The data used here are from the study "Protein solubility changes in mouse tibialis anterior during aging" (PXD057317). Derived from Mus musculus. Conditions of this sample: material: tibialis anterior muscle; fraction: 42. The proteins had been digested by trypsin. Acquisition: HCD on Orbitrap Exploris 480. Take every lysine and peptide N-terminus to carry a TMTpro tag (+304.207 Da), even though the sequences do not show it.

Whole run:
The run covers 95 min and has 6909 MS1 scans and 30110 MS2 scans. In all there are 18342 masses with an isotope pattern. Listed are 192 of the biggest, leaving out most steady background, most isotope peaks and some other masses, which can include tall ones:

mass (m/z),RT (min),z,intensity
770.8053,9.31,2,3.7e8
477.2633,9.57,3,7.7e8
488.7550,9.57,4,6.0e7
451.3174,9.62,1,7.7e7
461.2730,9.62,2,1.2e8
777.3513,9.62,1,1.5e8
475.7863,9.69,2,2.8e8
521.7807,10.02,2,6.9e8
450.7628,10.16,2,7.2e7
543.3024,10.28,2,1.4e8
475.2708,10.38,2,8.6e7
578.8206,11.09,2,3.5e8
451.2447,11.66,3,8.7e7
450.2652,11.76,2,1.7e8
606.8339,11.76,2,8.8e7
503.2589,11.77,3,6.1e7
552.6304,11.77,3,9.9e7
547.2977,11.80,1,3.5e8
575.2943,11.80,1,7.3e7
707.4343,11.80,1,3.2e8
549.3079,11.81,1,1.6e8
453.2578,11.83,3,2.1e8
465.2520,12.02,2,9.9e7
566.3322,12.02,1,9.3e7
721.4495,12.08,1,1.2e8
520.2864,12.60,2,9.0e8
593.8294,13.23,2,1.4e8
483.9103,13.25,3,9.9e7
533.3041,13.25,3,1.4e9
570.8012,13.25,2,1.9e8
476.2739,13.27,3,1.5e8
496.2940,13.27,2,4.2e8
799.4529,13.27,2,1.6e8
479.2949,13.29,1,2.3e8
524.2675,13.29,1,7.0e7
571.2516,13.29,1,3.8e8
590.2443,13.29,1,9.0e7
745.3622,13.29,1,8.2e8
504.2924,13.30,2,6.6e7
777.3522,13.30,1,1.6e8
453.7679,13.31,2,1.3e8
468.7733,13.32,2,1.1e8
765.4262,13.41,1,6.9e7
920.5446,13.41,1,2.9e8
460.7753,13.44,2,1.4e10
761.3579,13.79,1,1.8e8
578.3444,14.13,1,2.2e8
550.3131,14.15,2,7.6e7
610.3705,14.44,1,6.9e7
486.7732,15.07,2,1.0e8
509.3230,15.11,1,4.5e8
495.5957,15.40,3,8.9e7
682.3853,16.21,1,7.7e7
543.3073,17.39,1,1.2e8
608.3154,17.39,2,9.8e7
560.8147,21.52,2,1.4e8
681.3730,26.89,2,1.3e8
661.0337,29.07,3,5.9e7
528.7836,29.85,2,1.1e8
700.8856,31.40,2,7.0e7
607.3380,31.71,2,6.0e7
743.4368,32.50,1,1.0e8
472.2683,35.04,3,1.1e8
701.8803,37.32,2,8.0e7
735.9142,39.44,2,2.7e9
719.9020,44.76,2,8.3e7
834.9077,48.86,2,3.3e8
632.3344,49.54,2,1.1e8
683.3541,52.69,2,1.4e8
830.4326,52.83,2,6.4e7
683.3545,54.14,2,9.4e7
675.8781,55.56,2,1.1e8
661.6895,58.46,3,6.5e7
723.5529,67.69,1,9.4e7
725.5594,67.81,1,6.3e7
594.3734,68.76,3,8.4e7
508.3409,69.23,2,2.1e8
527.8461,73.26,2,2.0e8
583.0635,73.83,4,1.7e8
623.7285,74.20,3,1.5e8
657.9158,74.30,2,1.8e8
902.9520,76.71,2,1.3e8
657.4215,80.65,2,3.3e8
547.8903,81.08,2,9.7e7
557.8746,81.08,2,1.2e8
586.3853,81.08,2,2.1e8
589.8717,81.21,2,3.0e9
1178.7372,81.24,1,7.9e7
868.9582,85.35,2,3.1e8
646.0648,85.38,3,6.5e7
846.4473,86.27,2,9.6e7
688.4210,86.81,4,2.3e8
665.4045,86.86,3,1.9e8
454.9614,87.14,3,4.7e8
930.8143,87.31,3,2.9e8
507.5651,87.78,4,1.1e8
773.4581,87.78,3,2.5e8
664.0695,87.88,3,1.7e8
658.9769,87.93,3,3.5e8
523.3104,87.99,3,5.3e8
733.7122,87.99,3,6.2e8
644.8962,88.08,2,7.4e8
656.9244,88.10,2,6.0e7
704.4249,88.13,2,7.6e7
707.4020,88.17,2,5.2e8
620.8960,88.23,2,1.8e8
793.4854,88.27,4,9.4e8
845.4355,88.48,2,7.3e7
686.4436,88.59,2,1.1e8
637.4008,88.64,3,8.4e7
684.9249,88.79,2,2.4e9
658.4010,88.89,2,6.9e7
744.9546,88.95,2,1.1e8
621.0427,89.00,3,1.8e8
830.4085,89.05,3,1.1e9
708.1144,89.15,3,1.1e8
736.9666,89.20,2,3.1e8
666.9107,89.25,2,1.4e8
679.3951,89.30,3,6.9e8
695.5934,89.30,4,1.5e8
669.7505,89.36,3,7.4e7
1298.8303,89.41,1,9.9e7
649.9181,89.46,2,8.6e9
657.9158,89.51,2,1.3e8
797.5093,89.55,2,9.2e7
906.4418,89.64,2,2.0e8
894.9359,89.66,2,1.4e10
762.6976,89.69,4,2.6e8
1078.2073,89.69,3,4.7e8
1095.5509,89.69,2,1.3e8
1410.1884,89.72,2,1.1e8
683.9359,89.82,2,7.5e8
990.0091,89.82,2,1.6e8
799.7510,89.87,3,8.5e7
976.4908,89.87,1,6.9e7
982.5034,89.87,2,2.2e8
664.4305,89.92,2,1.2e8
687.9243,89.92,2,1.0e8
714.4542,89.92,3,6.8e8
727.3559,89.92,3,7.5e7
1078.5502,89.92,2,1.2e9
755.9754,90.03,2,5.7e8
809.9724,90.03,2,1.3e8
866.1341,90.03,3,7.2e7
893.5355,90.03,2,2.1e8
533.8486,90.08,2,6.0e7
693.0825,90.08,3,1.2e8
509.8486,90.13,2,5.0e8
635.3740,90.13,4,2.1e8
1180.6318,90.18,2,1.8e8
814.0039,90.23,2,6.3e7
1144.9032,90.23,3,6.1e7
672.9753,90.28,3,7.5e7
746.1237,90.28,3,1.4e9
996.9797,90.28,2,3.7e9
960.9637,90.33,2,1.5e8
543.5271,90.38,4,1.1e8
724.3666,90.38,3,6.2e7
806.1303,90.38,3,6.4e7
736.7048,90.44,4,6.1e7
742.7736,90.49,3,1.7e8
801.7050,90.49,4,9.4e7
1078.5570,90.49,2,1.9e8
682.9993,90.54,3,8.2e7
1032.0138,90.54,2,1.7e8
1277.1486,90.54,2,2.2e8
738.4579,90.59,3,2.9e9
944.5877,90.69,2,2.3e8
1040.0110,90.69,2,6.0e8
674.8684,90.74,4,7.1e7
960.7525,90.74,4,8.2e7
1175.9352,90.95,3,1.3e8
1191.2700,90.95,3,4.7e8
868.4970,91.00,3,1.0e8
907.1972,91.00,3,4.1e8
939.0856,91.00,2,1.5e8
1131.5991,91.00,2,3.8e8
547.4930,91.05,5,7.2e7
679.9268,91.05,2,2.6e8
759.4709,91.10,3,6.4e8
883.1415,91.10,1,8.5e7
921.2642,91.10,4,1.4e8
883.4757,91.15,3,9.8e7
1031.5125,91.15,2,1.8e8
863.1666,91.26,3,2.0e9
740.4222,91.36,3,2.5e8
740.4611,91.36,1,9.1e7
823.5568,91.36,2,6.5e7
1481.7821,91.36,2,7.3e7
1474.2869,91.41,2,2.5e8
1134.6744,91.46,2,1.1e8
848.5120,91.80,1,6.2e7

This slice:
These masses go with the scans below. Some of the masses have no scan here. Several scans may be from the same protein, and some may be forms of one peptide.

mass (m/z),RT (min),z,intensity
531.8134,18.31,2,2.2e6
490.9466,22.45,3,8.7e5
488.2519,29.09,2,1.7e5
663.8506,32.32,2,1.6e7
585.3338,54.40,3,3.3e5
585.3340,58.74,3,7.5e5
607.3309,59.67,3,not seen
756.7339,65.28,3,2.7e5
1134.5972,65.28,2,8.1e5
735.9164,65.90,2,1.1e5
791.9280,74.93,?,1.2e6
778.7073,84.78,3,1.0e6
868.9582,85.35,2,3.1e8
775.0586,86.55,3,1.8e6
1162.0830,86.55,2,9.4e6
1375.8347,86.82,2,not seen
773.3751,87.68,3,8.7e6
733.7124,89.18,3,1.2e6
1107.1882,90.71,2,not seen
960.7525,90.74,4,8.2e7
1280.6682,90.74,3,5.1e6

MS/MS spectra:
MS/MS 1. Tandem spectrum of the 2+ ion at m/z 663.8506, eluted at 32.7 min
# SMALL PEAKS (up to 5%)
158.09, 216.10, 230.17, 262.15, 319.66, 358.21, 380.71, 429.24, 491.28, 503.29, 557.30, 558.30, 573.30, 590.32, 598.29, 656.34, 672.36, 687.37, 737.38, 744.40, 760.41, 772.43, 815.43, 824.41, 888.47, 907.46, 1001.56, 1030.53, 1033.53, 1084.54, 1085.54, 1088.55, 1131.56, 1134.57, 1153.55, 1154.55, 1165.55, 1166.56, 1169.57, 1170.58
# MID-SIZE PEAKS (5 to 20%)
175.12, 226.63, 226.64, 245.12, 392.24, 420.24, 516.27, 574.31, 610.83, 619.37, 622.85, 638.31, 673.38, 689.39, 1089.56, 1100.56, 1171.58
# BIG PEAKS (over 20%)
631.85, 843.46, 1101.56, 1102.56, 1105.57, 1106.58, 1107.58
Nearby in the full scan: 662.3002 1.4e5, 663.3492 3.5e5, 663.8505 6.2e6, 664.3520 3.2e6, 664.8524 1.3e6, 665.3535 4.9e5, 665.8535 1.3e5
Best hit: DAM[+15.9949]VSQLSR
Probability: 90%
Alternative assignments: -
Source protein: Myosin-4 (Myh4, Q5SX39)
Fragment assignments:
  631.85 precursor-CH4SO^2
  843.46 y8-CH4SO
  175.12 y1
  420.24 b1
  392.24 a1
  574.31 b3-CH4SO
  689.39 y6
  638.31 b3
  245.12 y2-NH3
  673.38 b4-CH4SO
  888.47 b6-CH4SO
  491.28 b2
  772.43 y7-CH4SO
  590.32 y5
  760.41 b5-CH4SO
  262.15 y2
  1134.57 b8-H2O
  158.09 y1-NH3
  358.21 y3-NH3
  824.41 b5
  907.46 y8
  503.29 y4
  672.36 y6-NH3
  1001.56 b7-CH4SO
  573.30 y5-NH3
  737.38 b4

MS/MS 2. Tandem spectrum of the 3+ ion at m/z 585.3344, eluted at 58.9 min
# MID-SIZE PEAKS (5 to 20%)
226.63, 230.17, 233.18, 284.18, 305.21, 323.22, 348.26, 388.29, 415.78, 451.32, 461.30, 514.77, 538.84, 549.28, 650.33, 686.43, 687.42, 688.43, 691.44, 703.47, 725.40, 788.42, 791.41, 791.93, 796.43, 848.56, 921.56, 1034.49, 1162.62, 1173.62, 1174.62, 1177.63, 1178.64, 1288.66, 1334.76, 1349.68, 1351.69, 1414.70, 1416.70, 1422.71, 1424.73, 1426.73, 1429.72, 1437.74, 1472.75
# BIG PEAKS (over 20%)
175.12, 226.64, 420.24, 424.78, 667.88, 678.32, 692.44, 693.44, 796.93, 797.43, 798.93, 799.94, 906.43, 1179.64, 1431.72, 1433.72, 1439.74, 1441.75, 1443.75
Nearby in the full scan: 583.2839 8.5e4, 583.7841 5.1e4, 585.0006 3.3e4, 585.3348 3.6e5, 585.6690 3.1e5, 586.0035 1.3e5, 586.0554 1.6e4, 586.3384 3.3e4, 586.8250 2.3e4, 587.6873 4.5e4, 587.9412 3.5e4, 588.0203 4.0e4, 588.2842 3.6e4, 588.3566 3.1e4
Best hit: DEEIDQLKR
Probability: 99%
Alternative assignments: -
Source protein: Myosin-4 (Myh4, Q5SX39) (or a close relative)
Fragment assignments:
  420.24 b1
  175.12 y1
  667.88 y8^2
  424.78 y4^2
  678.32 b3
  906.43 b5
  538.84 y6^2
  305.21 cleaved tag
  549.28 b2
  791.41 b4
  703.47 y3-NH3
  650.33 a3
  1034.49 b6
  1334.76 y8
  848.56 y4

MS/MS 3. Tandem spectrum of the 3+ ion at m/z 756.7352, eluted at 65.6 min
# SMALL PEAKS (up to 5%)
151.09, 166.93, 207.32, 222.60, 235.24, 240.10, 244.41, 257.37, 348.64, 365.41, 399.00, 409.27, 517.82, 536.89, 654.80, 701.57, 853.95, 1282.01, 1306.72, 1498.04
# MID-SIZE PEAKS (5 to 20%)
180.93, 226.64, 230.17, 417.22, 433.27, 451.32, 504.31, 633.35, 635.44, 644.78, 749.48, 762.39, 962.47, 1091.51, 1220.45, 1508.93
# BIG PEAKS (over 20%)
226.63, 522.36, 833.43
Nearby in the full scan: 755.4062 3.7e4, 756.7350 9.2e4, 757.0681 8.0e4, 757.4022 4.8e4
Best hit: QAEEAEEQSNVNLAK
Probability: 99%
Alternative assignments: -
Source protein: Myosin-4 (Myh4, Q5SX39) (or a close relative)
Fragment assignments:
  833.43 b5
  522.36 y2
  762.39 b4
  962.47 b6
  451.32 y1
  749.48 y4
  633.35 b3
  433.27 b1
  1091.51 b7
  504.31 b2
  635.44 y3
  1306.72 y9

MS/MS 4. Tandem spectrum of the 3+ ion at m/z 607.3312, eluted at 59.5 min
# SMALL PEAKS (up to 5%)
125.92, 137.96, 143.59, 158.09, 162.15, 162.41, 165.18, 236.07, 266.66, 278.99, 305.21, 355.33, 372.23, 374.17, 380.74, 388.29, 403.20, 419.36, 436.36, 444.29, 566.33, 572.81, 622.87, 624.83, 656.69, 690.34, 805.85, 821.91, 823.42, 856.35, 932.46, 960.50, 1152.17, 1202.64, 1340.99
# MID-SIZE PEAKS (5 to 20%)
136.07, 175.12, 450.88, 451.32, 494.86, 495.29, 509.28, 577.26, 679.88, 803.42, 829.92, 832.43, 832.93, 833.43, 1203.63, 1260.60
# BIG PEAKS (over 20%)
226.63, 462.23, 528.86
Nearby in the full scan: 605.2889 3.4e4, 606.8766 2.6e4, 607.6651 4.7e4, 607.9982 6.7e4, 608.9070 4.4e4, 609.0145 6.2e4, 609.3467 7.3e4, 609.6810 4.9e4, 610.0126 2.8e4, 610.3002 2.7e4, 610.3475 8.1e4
Best hit: RVAEQELLDASER
Probability: 99%
Alternative assignments: -
Source protein: Myosin-4 (Myh4, Q5SX39)
Fragment assignments:
  462.23 y4
  175.12 y1
  679.88 b9^2
  509.28 b6^2
  803.42 y7
  577.26 y5
  1260.60 y11
  305.21 cleaved tag
  690.34 y6
  932.46 y8
  380.74 b4^2
  158.09 y1-NH3
  374.17 y3-NH3

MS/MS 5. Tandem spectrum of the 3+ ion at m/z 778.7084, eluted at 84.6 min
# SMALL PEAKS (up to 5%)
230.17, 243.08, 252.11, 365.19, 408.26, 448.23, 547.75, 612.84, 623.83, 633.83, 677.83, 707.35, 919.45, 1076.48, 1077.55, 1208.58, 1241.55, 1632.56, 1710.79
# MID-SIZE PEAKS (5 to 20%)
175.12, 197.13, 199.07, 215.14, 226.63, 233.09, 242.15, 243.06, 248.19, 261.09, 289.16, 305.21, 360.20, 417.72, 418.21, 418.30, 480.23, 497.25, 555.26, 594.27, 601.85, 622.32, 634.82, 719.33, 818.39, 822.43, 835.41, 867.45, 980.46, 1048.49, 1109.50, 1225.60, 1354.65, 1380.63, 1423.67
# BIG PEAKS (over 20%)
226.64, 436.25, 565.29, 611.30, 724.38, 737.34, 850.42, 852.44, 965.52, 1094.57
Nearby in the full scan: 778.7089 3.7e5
Best hit: MEGDLNEM[+15.9949]EIQLNHANR
Probability: 99%
Alternative assignments: -
Source protein: Myosin-4 (Myh4, Q5SX39) (or a close relative)
Fragment assignments:
  737.34 b4
  852.44 y7
  724.38 y6
  611.30 y5
  850.42 b5
  965.52 y8
  436.25 b1
  565.29 b2
  1094.57 y9
  360.20 y3
  497.25 y4
  622.32 b3
  594.27 y5-NH3
  305.21 cleaved tag
  175.12 y1
  289.16 y2
  835.41 y7-NH3
  242.15 internal-IQ
  480.23 y4-NH3
  418.21 y7-NH3^2
  822.43 a5
  719.33 b4-H2O
  365.19 internal-LNH
  707.35 y6-NH3
  1076.48 b7-NH3
  408.26 a1
  1077.55 y9-NH3
  252.11 internal-NH

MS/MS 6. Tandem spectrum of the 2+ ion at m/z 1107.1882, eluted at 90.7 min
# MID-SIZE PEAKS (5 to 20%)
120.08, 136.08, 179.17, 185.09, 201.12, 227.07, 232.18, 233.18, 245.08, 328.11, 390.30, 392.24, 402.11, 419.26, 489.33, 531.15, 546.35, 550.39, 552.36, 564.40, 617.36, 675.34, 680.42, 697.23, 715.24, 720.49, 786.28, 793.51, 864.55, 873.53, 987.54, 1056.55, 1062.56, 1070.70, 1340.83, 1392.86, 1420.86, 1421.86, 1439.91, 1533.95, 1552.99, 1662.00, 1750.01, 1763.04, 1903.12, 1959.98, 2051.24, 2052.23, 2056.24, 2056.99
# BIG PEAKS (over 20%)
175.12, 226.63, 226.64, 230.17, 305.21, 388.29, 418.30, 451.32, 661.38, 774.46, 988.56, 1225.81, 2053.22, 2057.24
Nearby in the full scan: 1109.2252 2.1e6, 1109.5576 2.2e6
Best hit: LQDLVDKLQTK
Probability: 99%
Alternative assignments: -
Source protein: Myosin-4 (Myh4, Q5SX39)
Fragment assignments:
  451.32 y1
  661.38 b3
  305.21 cleaved tag
  418.30 b1
  1225.81 y5
  988.56 b6
  774.46 b4
  793.51 y4
  552.36 y2
  680.42 y3
  1662.00 b9
  873.53 b5
  1340.83 y6
  390.30 a1
  1533.95 b8
  1421.86 b7 isotope
  546.35 b2
  1420.86 b7
  1392.86 a7
  1552.99 y8
  1439.91 y7
  1763.04 b10

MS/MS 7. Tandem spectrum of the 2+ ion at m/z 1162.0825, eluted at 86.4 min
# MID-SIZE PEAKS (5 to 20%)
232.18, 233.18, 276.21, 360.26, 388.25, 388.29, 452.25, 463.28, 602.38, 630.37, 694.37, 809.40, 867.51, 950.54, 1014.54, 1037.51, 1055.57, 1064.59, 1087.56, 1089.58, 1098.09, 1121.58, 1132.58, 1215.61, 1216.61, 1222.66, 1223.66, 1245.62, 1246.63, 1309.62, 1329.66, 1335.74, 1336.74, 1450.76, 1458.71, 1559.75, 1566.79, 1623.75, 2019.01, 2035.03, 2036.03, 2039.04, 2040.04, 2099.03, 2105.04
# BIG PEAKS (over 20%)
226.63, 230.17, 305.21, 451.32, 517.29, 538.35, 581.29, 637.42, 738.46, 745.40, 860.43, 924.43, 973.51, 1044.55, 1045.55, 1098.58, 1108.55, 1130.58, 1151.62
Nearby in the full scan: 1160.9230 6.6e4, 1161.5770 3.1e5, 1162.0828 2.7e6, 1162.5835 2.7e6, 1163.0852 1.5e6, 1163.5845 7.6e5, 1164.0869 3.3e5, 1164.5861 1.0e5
Best hit: M[+15.9949]EIDDLASNM[+15.9949]ETVSK
Probability: 99%
Alternative assignments: -
Source protein: Myosin-4 (Myh4, Q5SX39)
Fragment assignments:
  538.35 y2
  860.43 b5-CH4SO
  451.32 y1
  924.43 b5
  637.42 y3
  517.29 b2-CH4SO
  745.40 b4-CH4SO
  305.21 cleaved tag
  738.46 y4
  581.29 b2
  973.51 b6-CH4SO
  1108.55 b7
  1151.62 y8-CH4SO
  1044.55 b7-CH4SO
  867.51 y5
  452.25 b1
  1037.51 b6
  950.54 y6-CH4SO
  630.37 b3-CH4SO
  809.40 b4
  1223.66 y9-CH4SO isotope
  1064.59 y7-CH4SO
  694.37 b3
  1222.66 y9-CH4SO
  1246.63 b9-CH4SO isotope
  1335.74 y10-CH4SO
  1245.62 b9-CH4SO
  1309.62 b9
  1216.61 y8 isotope
  1215.61 y8
  1450.76 y11-CH4SO
  1014.54 y6

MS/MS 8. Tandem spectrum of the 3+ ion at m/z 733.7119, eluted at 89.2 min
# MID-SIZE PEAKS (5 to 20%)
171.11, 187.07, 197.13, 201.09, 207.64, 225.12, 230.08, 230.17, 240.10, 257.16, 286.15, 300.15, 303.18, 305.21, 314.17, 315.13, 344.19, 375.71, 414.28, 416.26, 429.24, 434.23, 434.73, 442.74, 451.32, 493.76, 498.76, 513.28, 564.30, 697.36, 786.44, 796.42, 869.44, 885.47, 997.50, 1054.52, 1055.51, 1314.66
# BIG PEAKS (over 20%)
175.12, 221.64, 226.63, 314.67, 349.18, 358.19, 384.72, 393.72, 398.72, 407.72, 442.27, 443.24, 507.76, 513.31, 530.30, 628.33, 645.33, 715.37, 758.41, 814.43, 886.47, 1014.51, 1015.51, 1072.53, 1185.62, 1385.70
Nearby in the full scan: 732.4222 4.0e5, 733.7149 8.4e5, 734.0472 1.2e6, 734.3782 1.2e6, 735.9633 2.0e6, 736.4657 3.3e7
Best hit: HADSVAELGEQIDNLQR
Probability: 99%
Alternative assignments: -
Source protein: Myosin-4 (Myh4, Q5SX39) (or a close relative)
Fragment assignments:
  1072.53 y9
  358.19 b4^2
  507.76 b7^2
  349.18 b4-H2O^2
  314.67 b3^2
  530.30 y4
  398.72 b5-H2O^2
  443.24 b6^2
  645.33 y5
  407.72 b5^2
  442.27 b1
  886.47 y7
  758.41 y6
  715.37 b4
  628.33 b3
  175.12 y1
  1185.62 y10
  513.31 b2
  1015.51 y8
  221.64 b1^2
  1014.51 b7
  814.43 b5
  1385.70 y12
  1314.66 y11
  697.36 b4-H2O
  885.47 b6
  1055.51 y9-NH3
  869.44 y7-NH3
  303.18 y2
  305.21 cleaved tag
  286.15 y2-NH3
  201.09 internal-AE
  564.30 b8^2
  414.28 a1
  786.44 a5
  416.26 y3
  257.16 b2^2
  434.73 y7-H2O^2
  315.13 internal-GEQ
  187.07 internal-AD
  230.08 internal-DN
  513.28 y4-NH3
  498.76 b7-H2O^2
  1054.52 y9-H2O
  434.23 b6-H2O^2
  171.11 internal-VA
  300.15 internal-VAE
  997.50 y8-H2O
  314.17 internal-AEL
  796.42 b5-H2O

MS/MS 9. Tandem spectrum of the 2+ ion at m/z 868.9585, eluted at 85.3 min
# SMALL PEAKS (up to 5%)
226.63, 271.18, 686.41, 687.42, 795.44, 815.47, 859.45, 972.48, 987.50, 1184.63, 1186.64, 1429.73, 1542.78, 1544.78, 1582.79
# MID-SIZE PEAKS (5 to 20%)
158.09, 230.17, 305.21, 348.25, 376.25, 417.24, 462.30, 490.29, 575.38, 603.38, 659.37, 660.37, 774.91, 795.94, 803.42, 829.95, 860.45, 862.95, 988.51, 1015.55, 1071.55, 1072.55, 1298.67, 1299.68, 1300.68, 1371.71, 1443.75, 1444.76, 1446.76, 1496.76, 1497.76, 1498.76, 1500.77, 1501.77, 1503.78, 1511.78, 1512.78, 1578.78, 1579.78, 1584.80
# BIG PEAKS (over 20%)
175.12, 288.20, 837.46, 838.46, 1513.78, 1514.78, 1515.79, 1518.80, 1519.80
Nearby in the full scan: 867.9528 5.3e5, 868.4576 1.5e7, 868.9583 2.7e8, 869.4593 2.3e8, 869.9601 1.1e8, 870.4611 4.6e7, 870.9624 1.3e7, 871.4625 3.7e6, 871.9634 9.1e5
Best hit: ANLM[+15.9949]QAEIEELR
Probability: 99%
Alternative assignments: -
Source protein: Myosin-4 (Myh4, Q5SX39)
Fragment assignments:
  175.12 y1
  288.20 y2
  376.25 b1
  490.29 b2
  603.38 b3
  417.24 y3
  462.30 a2
  575.38 a3
  659.37 y5
  348.25 a1
  158.09 y1-NH3
  305.21 cleaved tag
  860.45 precursor-NH3^2
  1544.78 b11-H2O
  271.18 y2-NH3
  987.50 y8
  686.41 b4-CH4SO
  859.45 y7

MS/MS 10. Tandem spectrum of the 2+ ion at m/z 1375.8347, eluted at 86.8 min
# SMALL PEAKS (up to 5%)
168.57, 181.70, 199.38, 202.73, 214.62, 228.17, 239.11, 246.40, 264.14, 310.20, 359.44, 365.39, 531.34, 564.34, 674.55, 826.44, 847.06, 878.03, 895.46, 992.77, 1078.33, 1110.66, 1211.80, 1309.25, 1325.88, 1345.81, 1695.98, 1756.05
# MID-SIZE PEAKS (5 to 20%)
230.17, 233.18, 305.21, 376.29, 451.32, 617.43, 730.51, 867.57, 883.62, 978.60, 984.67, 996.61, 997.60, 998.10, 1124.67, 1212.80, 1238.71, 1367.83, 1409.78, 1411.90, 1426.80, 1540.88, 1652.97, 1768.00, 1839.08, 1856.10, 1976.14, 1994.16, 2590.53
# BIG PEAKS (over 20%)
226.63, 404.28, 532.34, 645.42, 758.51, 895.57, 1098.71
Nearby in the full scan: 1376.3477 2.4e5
Best hit: VQLLHTQNTSLINTKK
Probability: 99%
Alternative assignments: -
Source protein: Myosin-4 (Myh4, Q5SX39) (or a close relative)
Fragment assignments:
  758.51 b4
  645.42 b3
  532.34 b2
  404.28 b1
  895.57 b5
  1098.71 y4
  984.67 y3
  883.62 y2
  376.29 a1
  451.32 y1
  305.21 cleaved tag
  617.43 a3
  867.57 a5
  730.51 a4
  997.60 b6 isotope
  1426.80 b10
  996.61 b6
  1411.90 y7
  1652.97 b12
  1409.78 b10-NH3
  978.60 b6-H2O
  1856.10 y11
  1238.71 b8
  1124.67 b7
  1839.08 y11-NH3
  1976.14 y12-NH3
  1211.80 y5
  239.11 internal-HT
  878.03 y10^2

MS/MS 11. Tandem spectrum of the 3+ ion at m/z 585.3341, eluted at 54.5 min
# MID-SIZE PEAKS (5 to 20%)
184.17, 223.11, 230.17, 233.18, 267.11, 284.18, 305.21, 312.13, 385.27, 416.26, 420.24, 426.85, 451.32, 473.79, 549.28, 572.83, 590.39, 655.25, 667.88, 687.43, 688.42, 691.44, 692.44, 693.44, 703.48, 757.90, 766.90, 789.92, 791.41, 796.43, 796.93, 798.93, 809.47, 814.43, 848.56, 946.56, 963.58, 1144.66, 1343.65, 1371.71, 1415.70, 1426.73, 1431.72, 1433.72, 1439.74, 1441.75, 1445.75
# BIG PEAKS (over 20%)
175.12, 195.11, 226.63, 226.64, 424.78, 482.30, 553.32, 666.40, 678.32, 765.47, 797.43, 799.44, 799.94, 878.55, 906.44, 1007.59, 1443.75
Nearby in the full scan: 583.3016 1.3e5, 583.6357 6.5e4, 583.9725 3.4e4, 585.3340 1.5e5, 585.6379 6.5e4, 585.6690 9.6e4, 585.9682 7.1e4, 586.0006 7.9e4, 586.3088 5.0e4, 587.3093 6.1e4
Same precursor as scan 2, but 4 min earlier. Recurring here: scan 2's b2, b3, b4, b5, y1, y4, y4^2 and y8^2.
Best hit: DEEIDQLKR
Probability: 99%
Alternative assignments: -
Source protein: Myosin-4 (Myh4, Q5SX39) (or a close relative)
Fragment assignments:
  424.78 y4^2
  678.32 b3
  175.12 y1
  906.44 b5
  482.30 y5^2
  420.24 b1
  667.88 y8^2
  305.21 cleaved tag
  791.41 b4
  848.56 y4
  549.28 b2
  703.48 y3-NH3
  963.58 y5
  590.39 y2-NH3
  473.79 y5-NH3^2
  946.56 y5-NH3

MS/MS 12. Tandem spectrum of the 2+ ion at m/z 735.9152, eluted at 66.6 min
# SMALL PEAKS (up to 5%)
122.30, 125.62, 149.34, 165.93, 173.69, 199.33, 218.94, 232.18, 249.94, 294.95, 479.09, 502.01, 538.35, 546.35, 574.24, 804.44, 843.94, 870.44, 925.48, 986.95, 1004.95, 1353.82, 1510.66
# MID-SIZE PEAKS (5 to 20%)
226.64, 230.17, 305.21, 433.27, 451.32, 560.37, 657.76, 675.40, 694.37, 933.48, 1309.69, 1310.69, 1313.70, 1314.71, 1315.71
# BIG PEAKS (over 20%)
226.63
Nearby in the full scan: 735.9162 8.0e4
Best hit: QLEEESK
Probability: 99%
Alternative assignments: -
Source protein: Myosin-4 (Myh4, Q5SX39) (or a close relative)
Fragment assignments:
  451.32 y1
  433.27 b1
  675.40 b3
  305.21 cleaved tag
  933.48 b5
  538.35 y2
  804.44 b4
  925.48 y5
  546.35 b2

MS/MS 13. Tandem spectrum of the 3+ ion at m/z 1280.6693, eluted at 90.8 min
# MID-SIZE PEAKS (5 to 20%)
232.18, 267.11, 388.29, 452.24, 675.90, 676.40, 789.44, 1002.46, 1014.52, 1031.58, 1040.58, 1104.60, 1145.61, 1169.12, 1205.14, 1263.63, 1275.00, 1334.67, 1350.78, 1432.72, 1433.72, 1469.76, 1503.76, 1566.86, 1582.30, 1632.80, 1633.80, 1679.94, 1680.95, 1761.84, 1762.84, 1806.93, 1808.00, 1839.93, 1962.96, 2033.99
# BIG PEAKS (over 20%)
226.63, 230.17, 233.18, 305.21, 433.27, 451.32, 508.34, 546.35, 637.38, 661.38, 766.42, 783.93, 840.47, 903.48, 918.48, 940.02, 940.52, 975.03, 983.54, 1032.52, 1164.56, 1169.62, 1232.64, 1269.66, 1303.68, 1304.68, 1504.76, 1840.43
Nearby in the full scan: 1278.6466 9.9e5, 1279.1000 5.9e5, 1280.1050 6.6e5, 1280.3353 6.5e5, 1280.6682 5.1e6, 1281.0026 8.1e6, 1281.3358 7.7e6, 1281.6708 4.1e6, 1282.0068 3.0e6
Best hit: QIDQEKSELQASLEEAEASLEHEEGK
Probability: 99%
Alternative assignments: -
Source protein: Myosin-4 (Myh4, Q5SX39)
Fragment assignments:
  903.48 y5
  661.38 b3
  766.42 y4
  637.38 y3
  508.34 y2
  433.27 b1
  1032.52 y6
  451.32 y1
  1232.64 y8
  305.21 cleaved tag
  940.52 b11^2 isotope
  1304.68 b18^2
  783.93 b8^2
  1303.68 y9
  840.47 b9^2
  918.48 b5
  983.54 b12^2
  546.35 b2
  940.02 b11^2
  1169.62 b15^2 isotope
  1504.76 y11 isotope
  975.03 b12-NH3^2
  1633.80 y12 isotope
  1503.76 y11
  452.24 y5^2
  1433.72 y10 isotope
  1275.00 precursor-NH3^3
  1145.61 y7
  1432.72 y10
  789.44 b4
  1762.84 y13 isotope
  1350.78 b6
  1104.60 b14^2
  1566.86 b8
  1680.95 b9 isotope
  1169.12 b15^2
  1632.80 y12
  676.40 b6^2 isotope
  1014.52 y6-H2O
  1808.00 b10
  1679.94 b9
  675.90 b6^2
  267.11 internal-EH
  1761.84 y13

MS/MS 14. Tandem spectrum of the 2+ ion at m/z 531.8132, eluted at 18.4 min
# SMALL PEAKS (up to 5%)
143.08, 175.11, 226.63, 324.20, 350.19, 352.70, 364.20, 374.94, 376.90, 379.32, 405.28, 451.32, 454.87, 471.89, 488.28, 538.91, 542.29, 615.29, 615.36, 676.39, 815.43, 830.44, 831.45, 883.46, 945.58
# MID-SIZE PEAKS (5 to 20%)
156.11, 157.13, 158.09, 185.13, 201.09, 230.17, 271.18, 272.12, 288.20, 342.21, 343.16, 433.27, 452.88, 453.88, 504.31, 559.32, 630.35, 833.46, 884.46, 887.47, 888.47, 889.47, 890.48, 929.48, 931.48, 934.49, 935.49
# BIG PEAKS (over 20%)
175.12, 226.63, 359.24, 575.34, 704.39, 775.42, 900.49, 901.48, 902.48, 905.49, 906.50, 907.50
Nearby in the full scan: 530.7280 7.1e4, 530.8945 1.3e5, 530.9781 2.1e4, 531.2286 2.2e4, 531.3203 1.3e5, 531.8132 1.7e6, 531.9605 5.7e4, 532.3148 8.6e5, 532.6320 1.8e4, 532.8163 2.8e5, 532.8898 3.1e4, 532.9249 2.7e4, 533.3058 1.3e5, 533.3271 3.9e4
Best hit: QAAEAIR
Probability: 99%
Alternative assignments: -
Source protein: Myosin-4 (Myh4, Q5SX39)
Fragment assignments:
  175.12 y1
  704.39 b4
  359.24 y3
  775.42 b5
  575.34 b3
  504.31 b2
  433.27 b1
  288.20 y2
  630.35 y6
  158.09 y1-NH3
  343.16 internal-AAEA
  271.18 y2-NH3
  272.12 internal-AAE
  342.21 y3-NH3
  559.32 y5
  488.28 y4
  405.28 a1
  542.29 y5-NH3
  676.39 a4

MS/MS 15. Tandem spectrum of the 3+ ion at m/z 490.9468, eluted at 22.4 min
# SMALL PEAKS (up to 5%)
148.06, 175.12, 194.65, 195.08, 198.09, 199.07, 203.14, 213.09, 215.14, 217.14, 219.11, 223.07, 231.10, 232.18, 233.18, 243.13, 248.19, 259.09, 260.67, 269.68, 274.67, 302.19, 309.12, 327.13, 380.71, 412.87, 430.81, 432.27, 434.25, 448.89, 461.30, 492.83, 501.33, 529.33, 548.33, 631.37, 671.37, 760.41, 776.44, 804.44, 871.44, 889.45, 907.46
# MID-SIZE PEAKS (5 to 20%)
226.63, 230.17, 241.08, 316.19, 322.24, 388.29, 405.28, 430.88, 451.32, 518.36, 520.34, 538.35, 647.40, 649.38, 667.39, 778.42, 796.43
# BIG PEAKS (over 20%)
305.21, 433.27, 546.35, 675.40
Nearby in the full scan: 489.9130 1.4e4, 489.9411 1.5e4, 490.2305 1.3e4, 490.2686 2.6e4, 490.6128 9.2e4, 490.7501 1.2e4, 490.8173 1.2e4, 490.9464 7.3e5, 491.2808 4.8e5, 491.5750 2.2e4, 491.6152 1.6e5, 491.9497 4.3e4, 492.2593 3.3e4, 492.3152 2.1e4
Same neutral mass as scan 12, at another charge, but 44 min earlier. Shared peaks include that scan's b1, b2, b3, b4, y1 and y2.
Best hit: QLEEESK
Probability: 99%
Alternative assignments: -
Source protein: Myosin-4 (Myh4, Q5SX39) (or a close relative)
Fragment assignments:
  433.27 b1
  546.35 b2
  675.40 b3
  305.21 cleaved tag
  538.35 y2
  649.38 y3-H2O
  518.36 a2
  405.28 a1
  667.39 y3
  520.34 y2-H2O
  778.42 y4-H2O
  451.32 y1
  241.08 internal-EE-H2O
  796.43 y4
  647.40 a3
  804.44 b4
  260.67 y2-H2O^2
  529.33 b2-NH3
  907.46 y5-H2O
  243.13 internal-LE
  231.10 internal-EE-CO
  259.09 internal-EE
  269.68 y2^2
  776.44 a4
  215.14 internal-LE-CO

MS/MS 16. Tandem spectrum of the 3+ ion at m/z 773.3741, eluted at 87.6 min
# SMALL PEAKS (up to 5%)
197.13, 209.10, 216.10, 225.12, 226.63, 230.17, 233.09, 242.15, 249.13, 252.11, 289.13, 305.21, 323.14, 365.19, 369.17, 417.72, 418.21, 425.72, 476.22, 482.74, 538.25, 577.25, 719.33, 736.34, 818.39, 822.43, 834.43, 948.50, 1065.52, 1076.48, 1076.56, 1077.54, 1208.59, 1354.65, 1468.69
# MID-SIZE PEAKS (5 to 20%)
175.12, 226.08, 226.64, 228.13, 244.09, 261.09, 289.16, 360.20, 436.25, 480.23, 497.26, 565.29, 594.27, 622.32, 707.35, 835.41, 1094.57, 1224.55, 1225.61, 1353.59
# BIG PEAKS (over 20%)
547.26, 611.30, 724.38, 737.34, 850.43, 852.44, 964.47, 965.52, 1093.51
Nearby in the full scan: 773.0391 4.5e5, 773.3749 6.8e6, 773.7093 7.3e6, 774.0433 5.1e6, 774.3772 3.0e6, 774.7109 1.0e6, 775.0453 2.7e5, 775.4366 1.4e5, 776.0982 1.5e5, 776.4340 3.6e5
Compared with scan 5, this peptide measures about 16.00 Da lighter. Recurring here: that scan's y2, y3, y4, y5, y6, y7, y8 and y9.
Best hit: MEGDLNEMEIQLNHANR
Probability: 99%
Alternative assignments: -
Source protein: Myosin-4 (Myh4, Q5SX39) (or a close relative)
Fragment assignments:
  737.34 b4
  724.38 y6
  850.43 b5
  852.44 y7
  1093.51 b7
  611.30 y5
  964.47 b6
  965.52 y8
  436.25 b1
  1094.57 y9
  497.26 y4
  565.29 b2
  244.09 internal-NE
  1225.61 y10
  835.41 y7-NH3
  1353.59 b9
  360.20 y3
  622.32 b3
  175.12 y1
  594.27 y5-NH3
  480.23 y4-NH3
  261.09 internal-EM
  226.08 internal-NE-H2O
  289.16 y2
  1224.55 b8
  707.35 y6-NH3
  228.13 internal-LN
  418.21 y7-NH3^2
  1077.54 y9-NH3
  249.13 y4^2
  822.43 a5
  252.11 internal-NH
  948.50 y8-NH3
  1065.52 a7
  1076.56 y9-H2O
  365.19 internal-LNH
  1354.65 y11
  1076.48 b7-NH3
  233.09 internal-EM-CO
  1468.69 y12
  719.33 b4-H2O
  323.14 internal-NHA
  209.10 internal-HA
  242.15 internal-IQ
  216.10 internal-NE-CO
  305.21 cleaved tag
  1208.59 y10-NH3

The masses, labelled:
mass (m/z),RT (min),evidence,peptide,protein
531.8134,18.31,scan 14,QAAEAIR,Myh4
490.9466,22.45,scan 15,QLEEESK,Myh4 (or a close relative)
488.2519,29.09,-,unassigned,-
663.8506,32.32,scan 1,DAM[+15.9949]VSQLSR,Myh4
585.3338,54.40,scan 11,DEEIDQLKR,Myh4 (or a close relative)
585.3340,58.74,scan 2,DEEIDQLKR,Myh4 (or a close relative)
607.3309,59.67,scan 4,RVAEQELLDASER,Myh4
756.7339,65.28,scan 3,QAEEAEEQSNVNLAK,Myh4 (or a close relative)
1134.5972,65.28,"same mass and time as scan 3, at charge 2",QAEEAEEQSNVNLAK,Myh4 (or a close relative)
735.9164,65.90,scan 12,QLEEESK,Myh4 (or a close relative)
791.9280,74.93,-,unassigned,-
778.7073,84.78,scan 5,MEGDLNEM[+15.9949]EIQLNHANR,Myh4 (or a close relative)
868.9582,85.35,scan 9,ANLM[+15.9949]QAEIEELR,Myh4
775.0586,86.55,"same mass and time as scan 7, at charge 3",M[+15.9949]EIDDLASNM[+15.9949]ETVSK,Myh4
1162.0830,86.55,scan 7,M[+15.9949]EIDDLASNM[+15.9949]ETVSK,Myh4
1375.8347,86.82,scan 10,VQLLHTQNTSLINTKK,Myh4 (or a close relative)
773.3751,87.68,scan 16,MEGDLNEMEIQLNHANR,Myh4 (or a close relative)
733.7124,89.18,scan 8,HADSVAELGEQIDNLQR,Myh4 (or a close relative)
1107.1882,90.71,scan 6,LQDLVDKLQTK,Myh4
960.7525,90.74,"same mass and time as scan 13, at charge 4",QIDQEKSELQASLEEAEASLEHEEGK,Myh4
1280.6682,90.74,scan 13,QIDQEKSELQASLEEAEASLEHEEGK,Myh4

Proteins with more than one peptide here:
- Scans 1, 2, 3, 4, 5, 6, 7, 8, 9, 10, 11, 12, 13, 14, 15 and 16: 13 peptides of Myosin-4 (Myh4, Q5SX39). These scans cover residues 1200-1216, 1230-1244, 1299-1307, 1322-1328, 1536-1561, 1584-1592, 1622-1645, 1682-1693, 1704-1732, 1868-1878 and 1885-1899 of its 1939 residues. 6 of the peptides could also come from a close relative.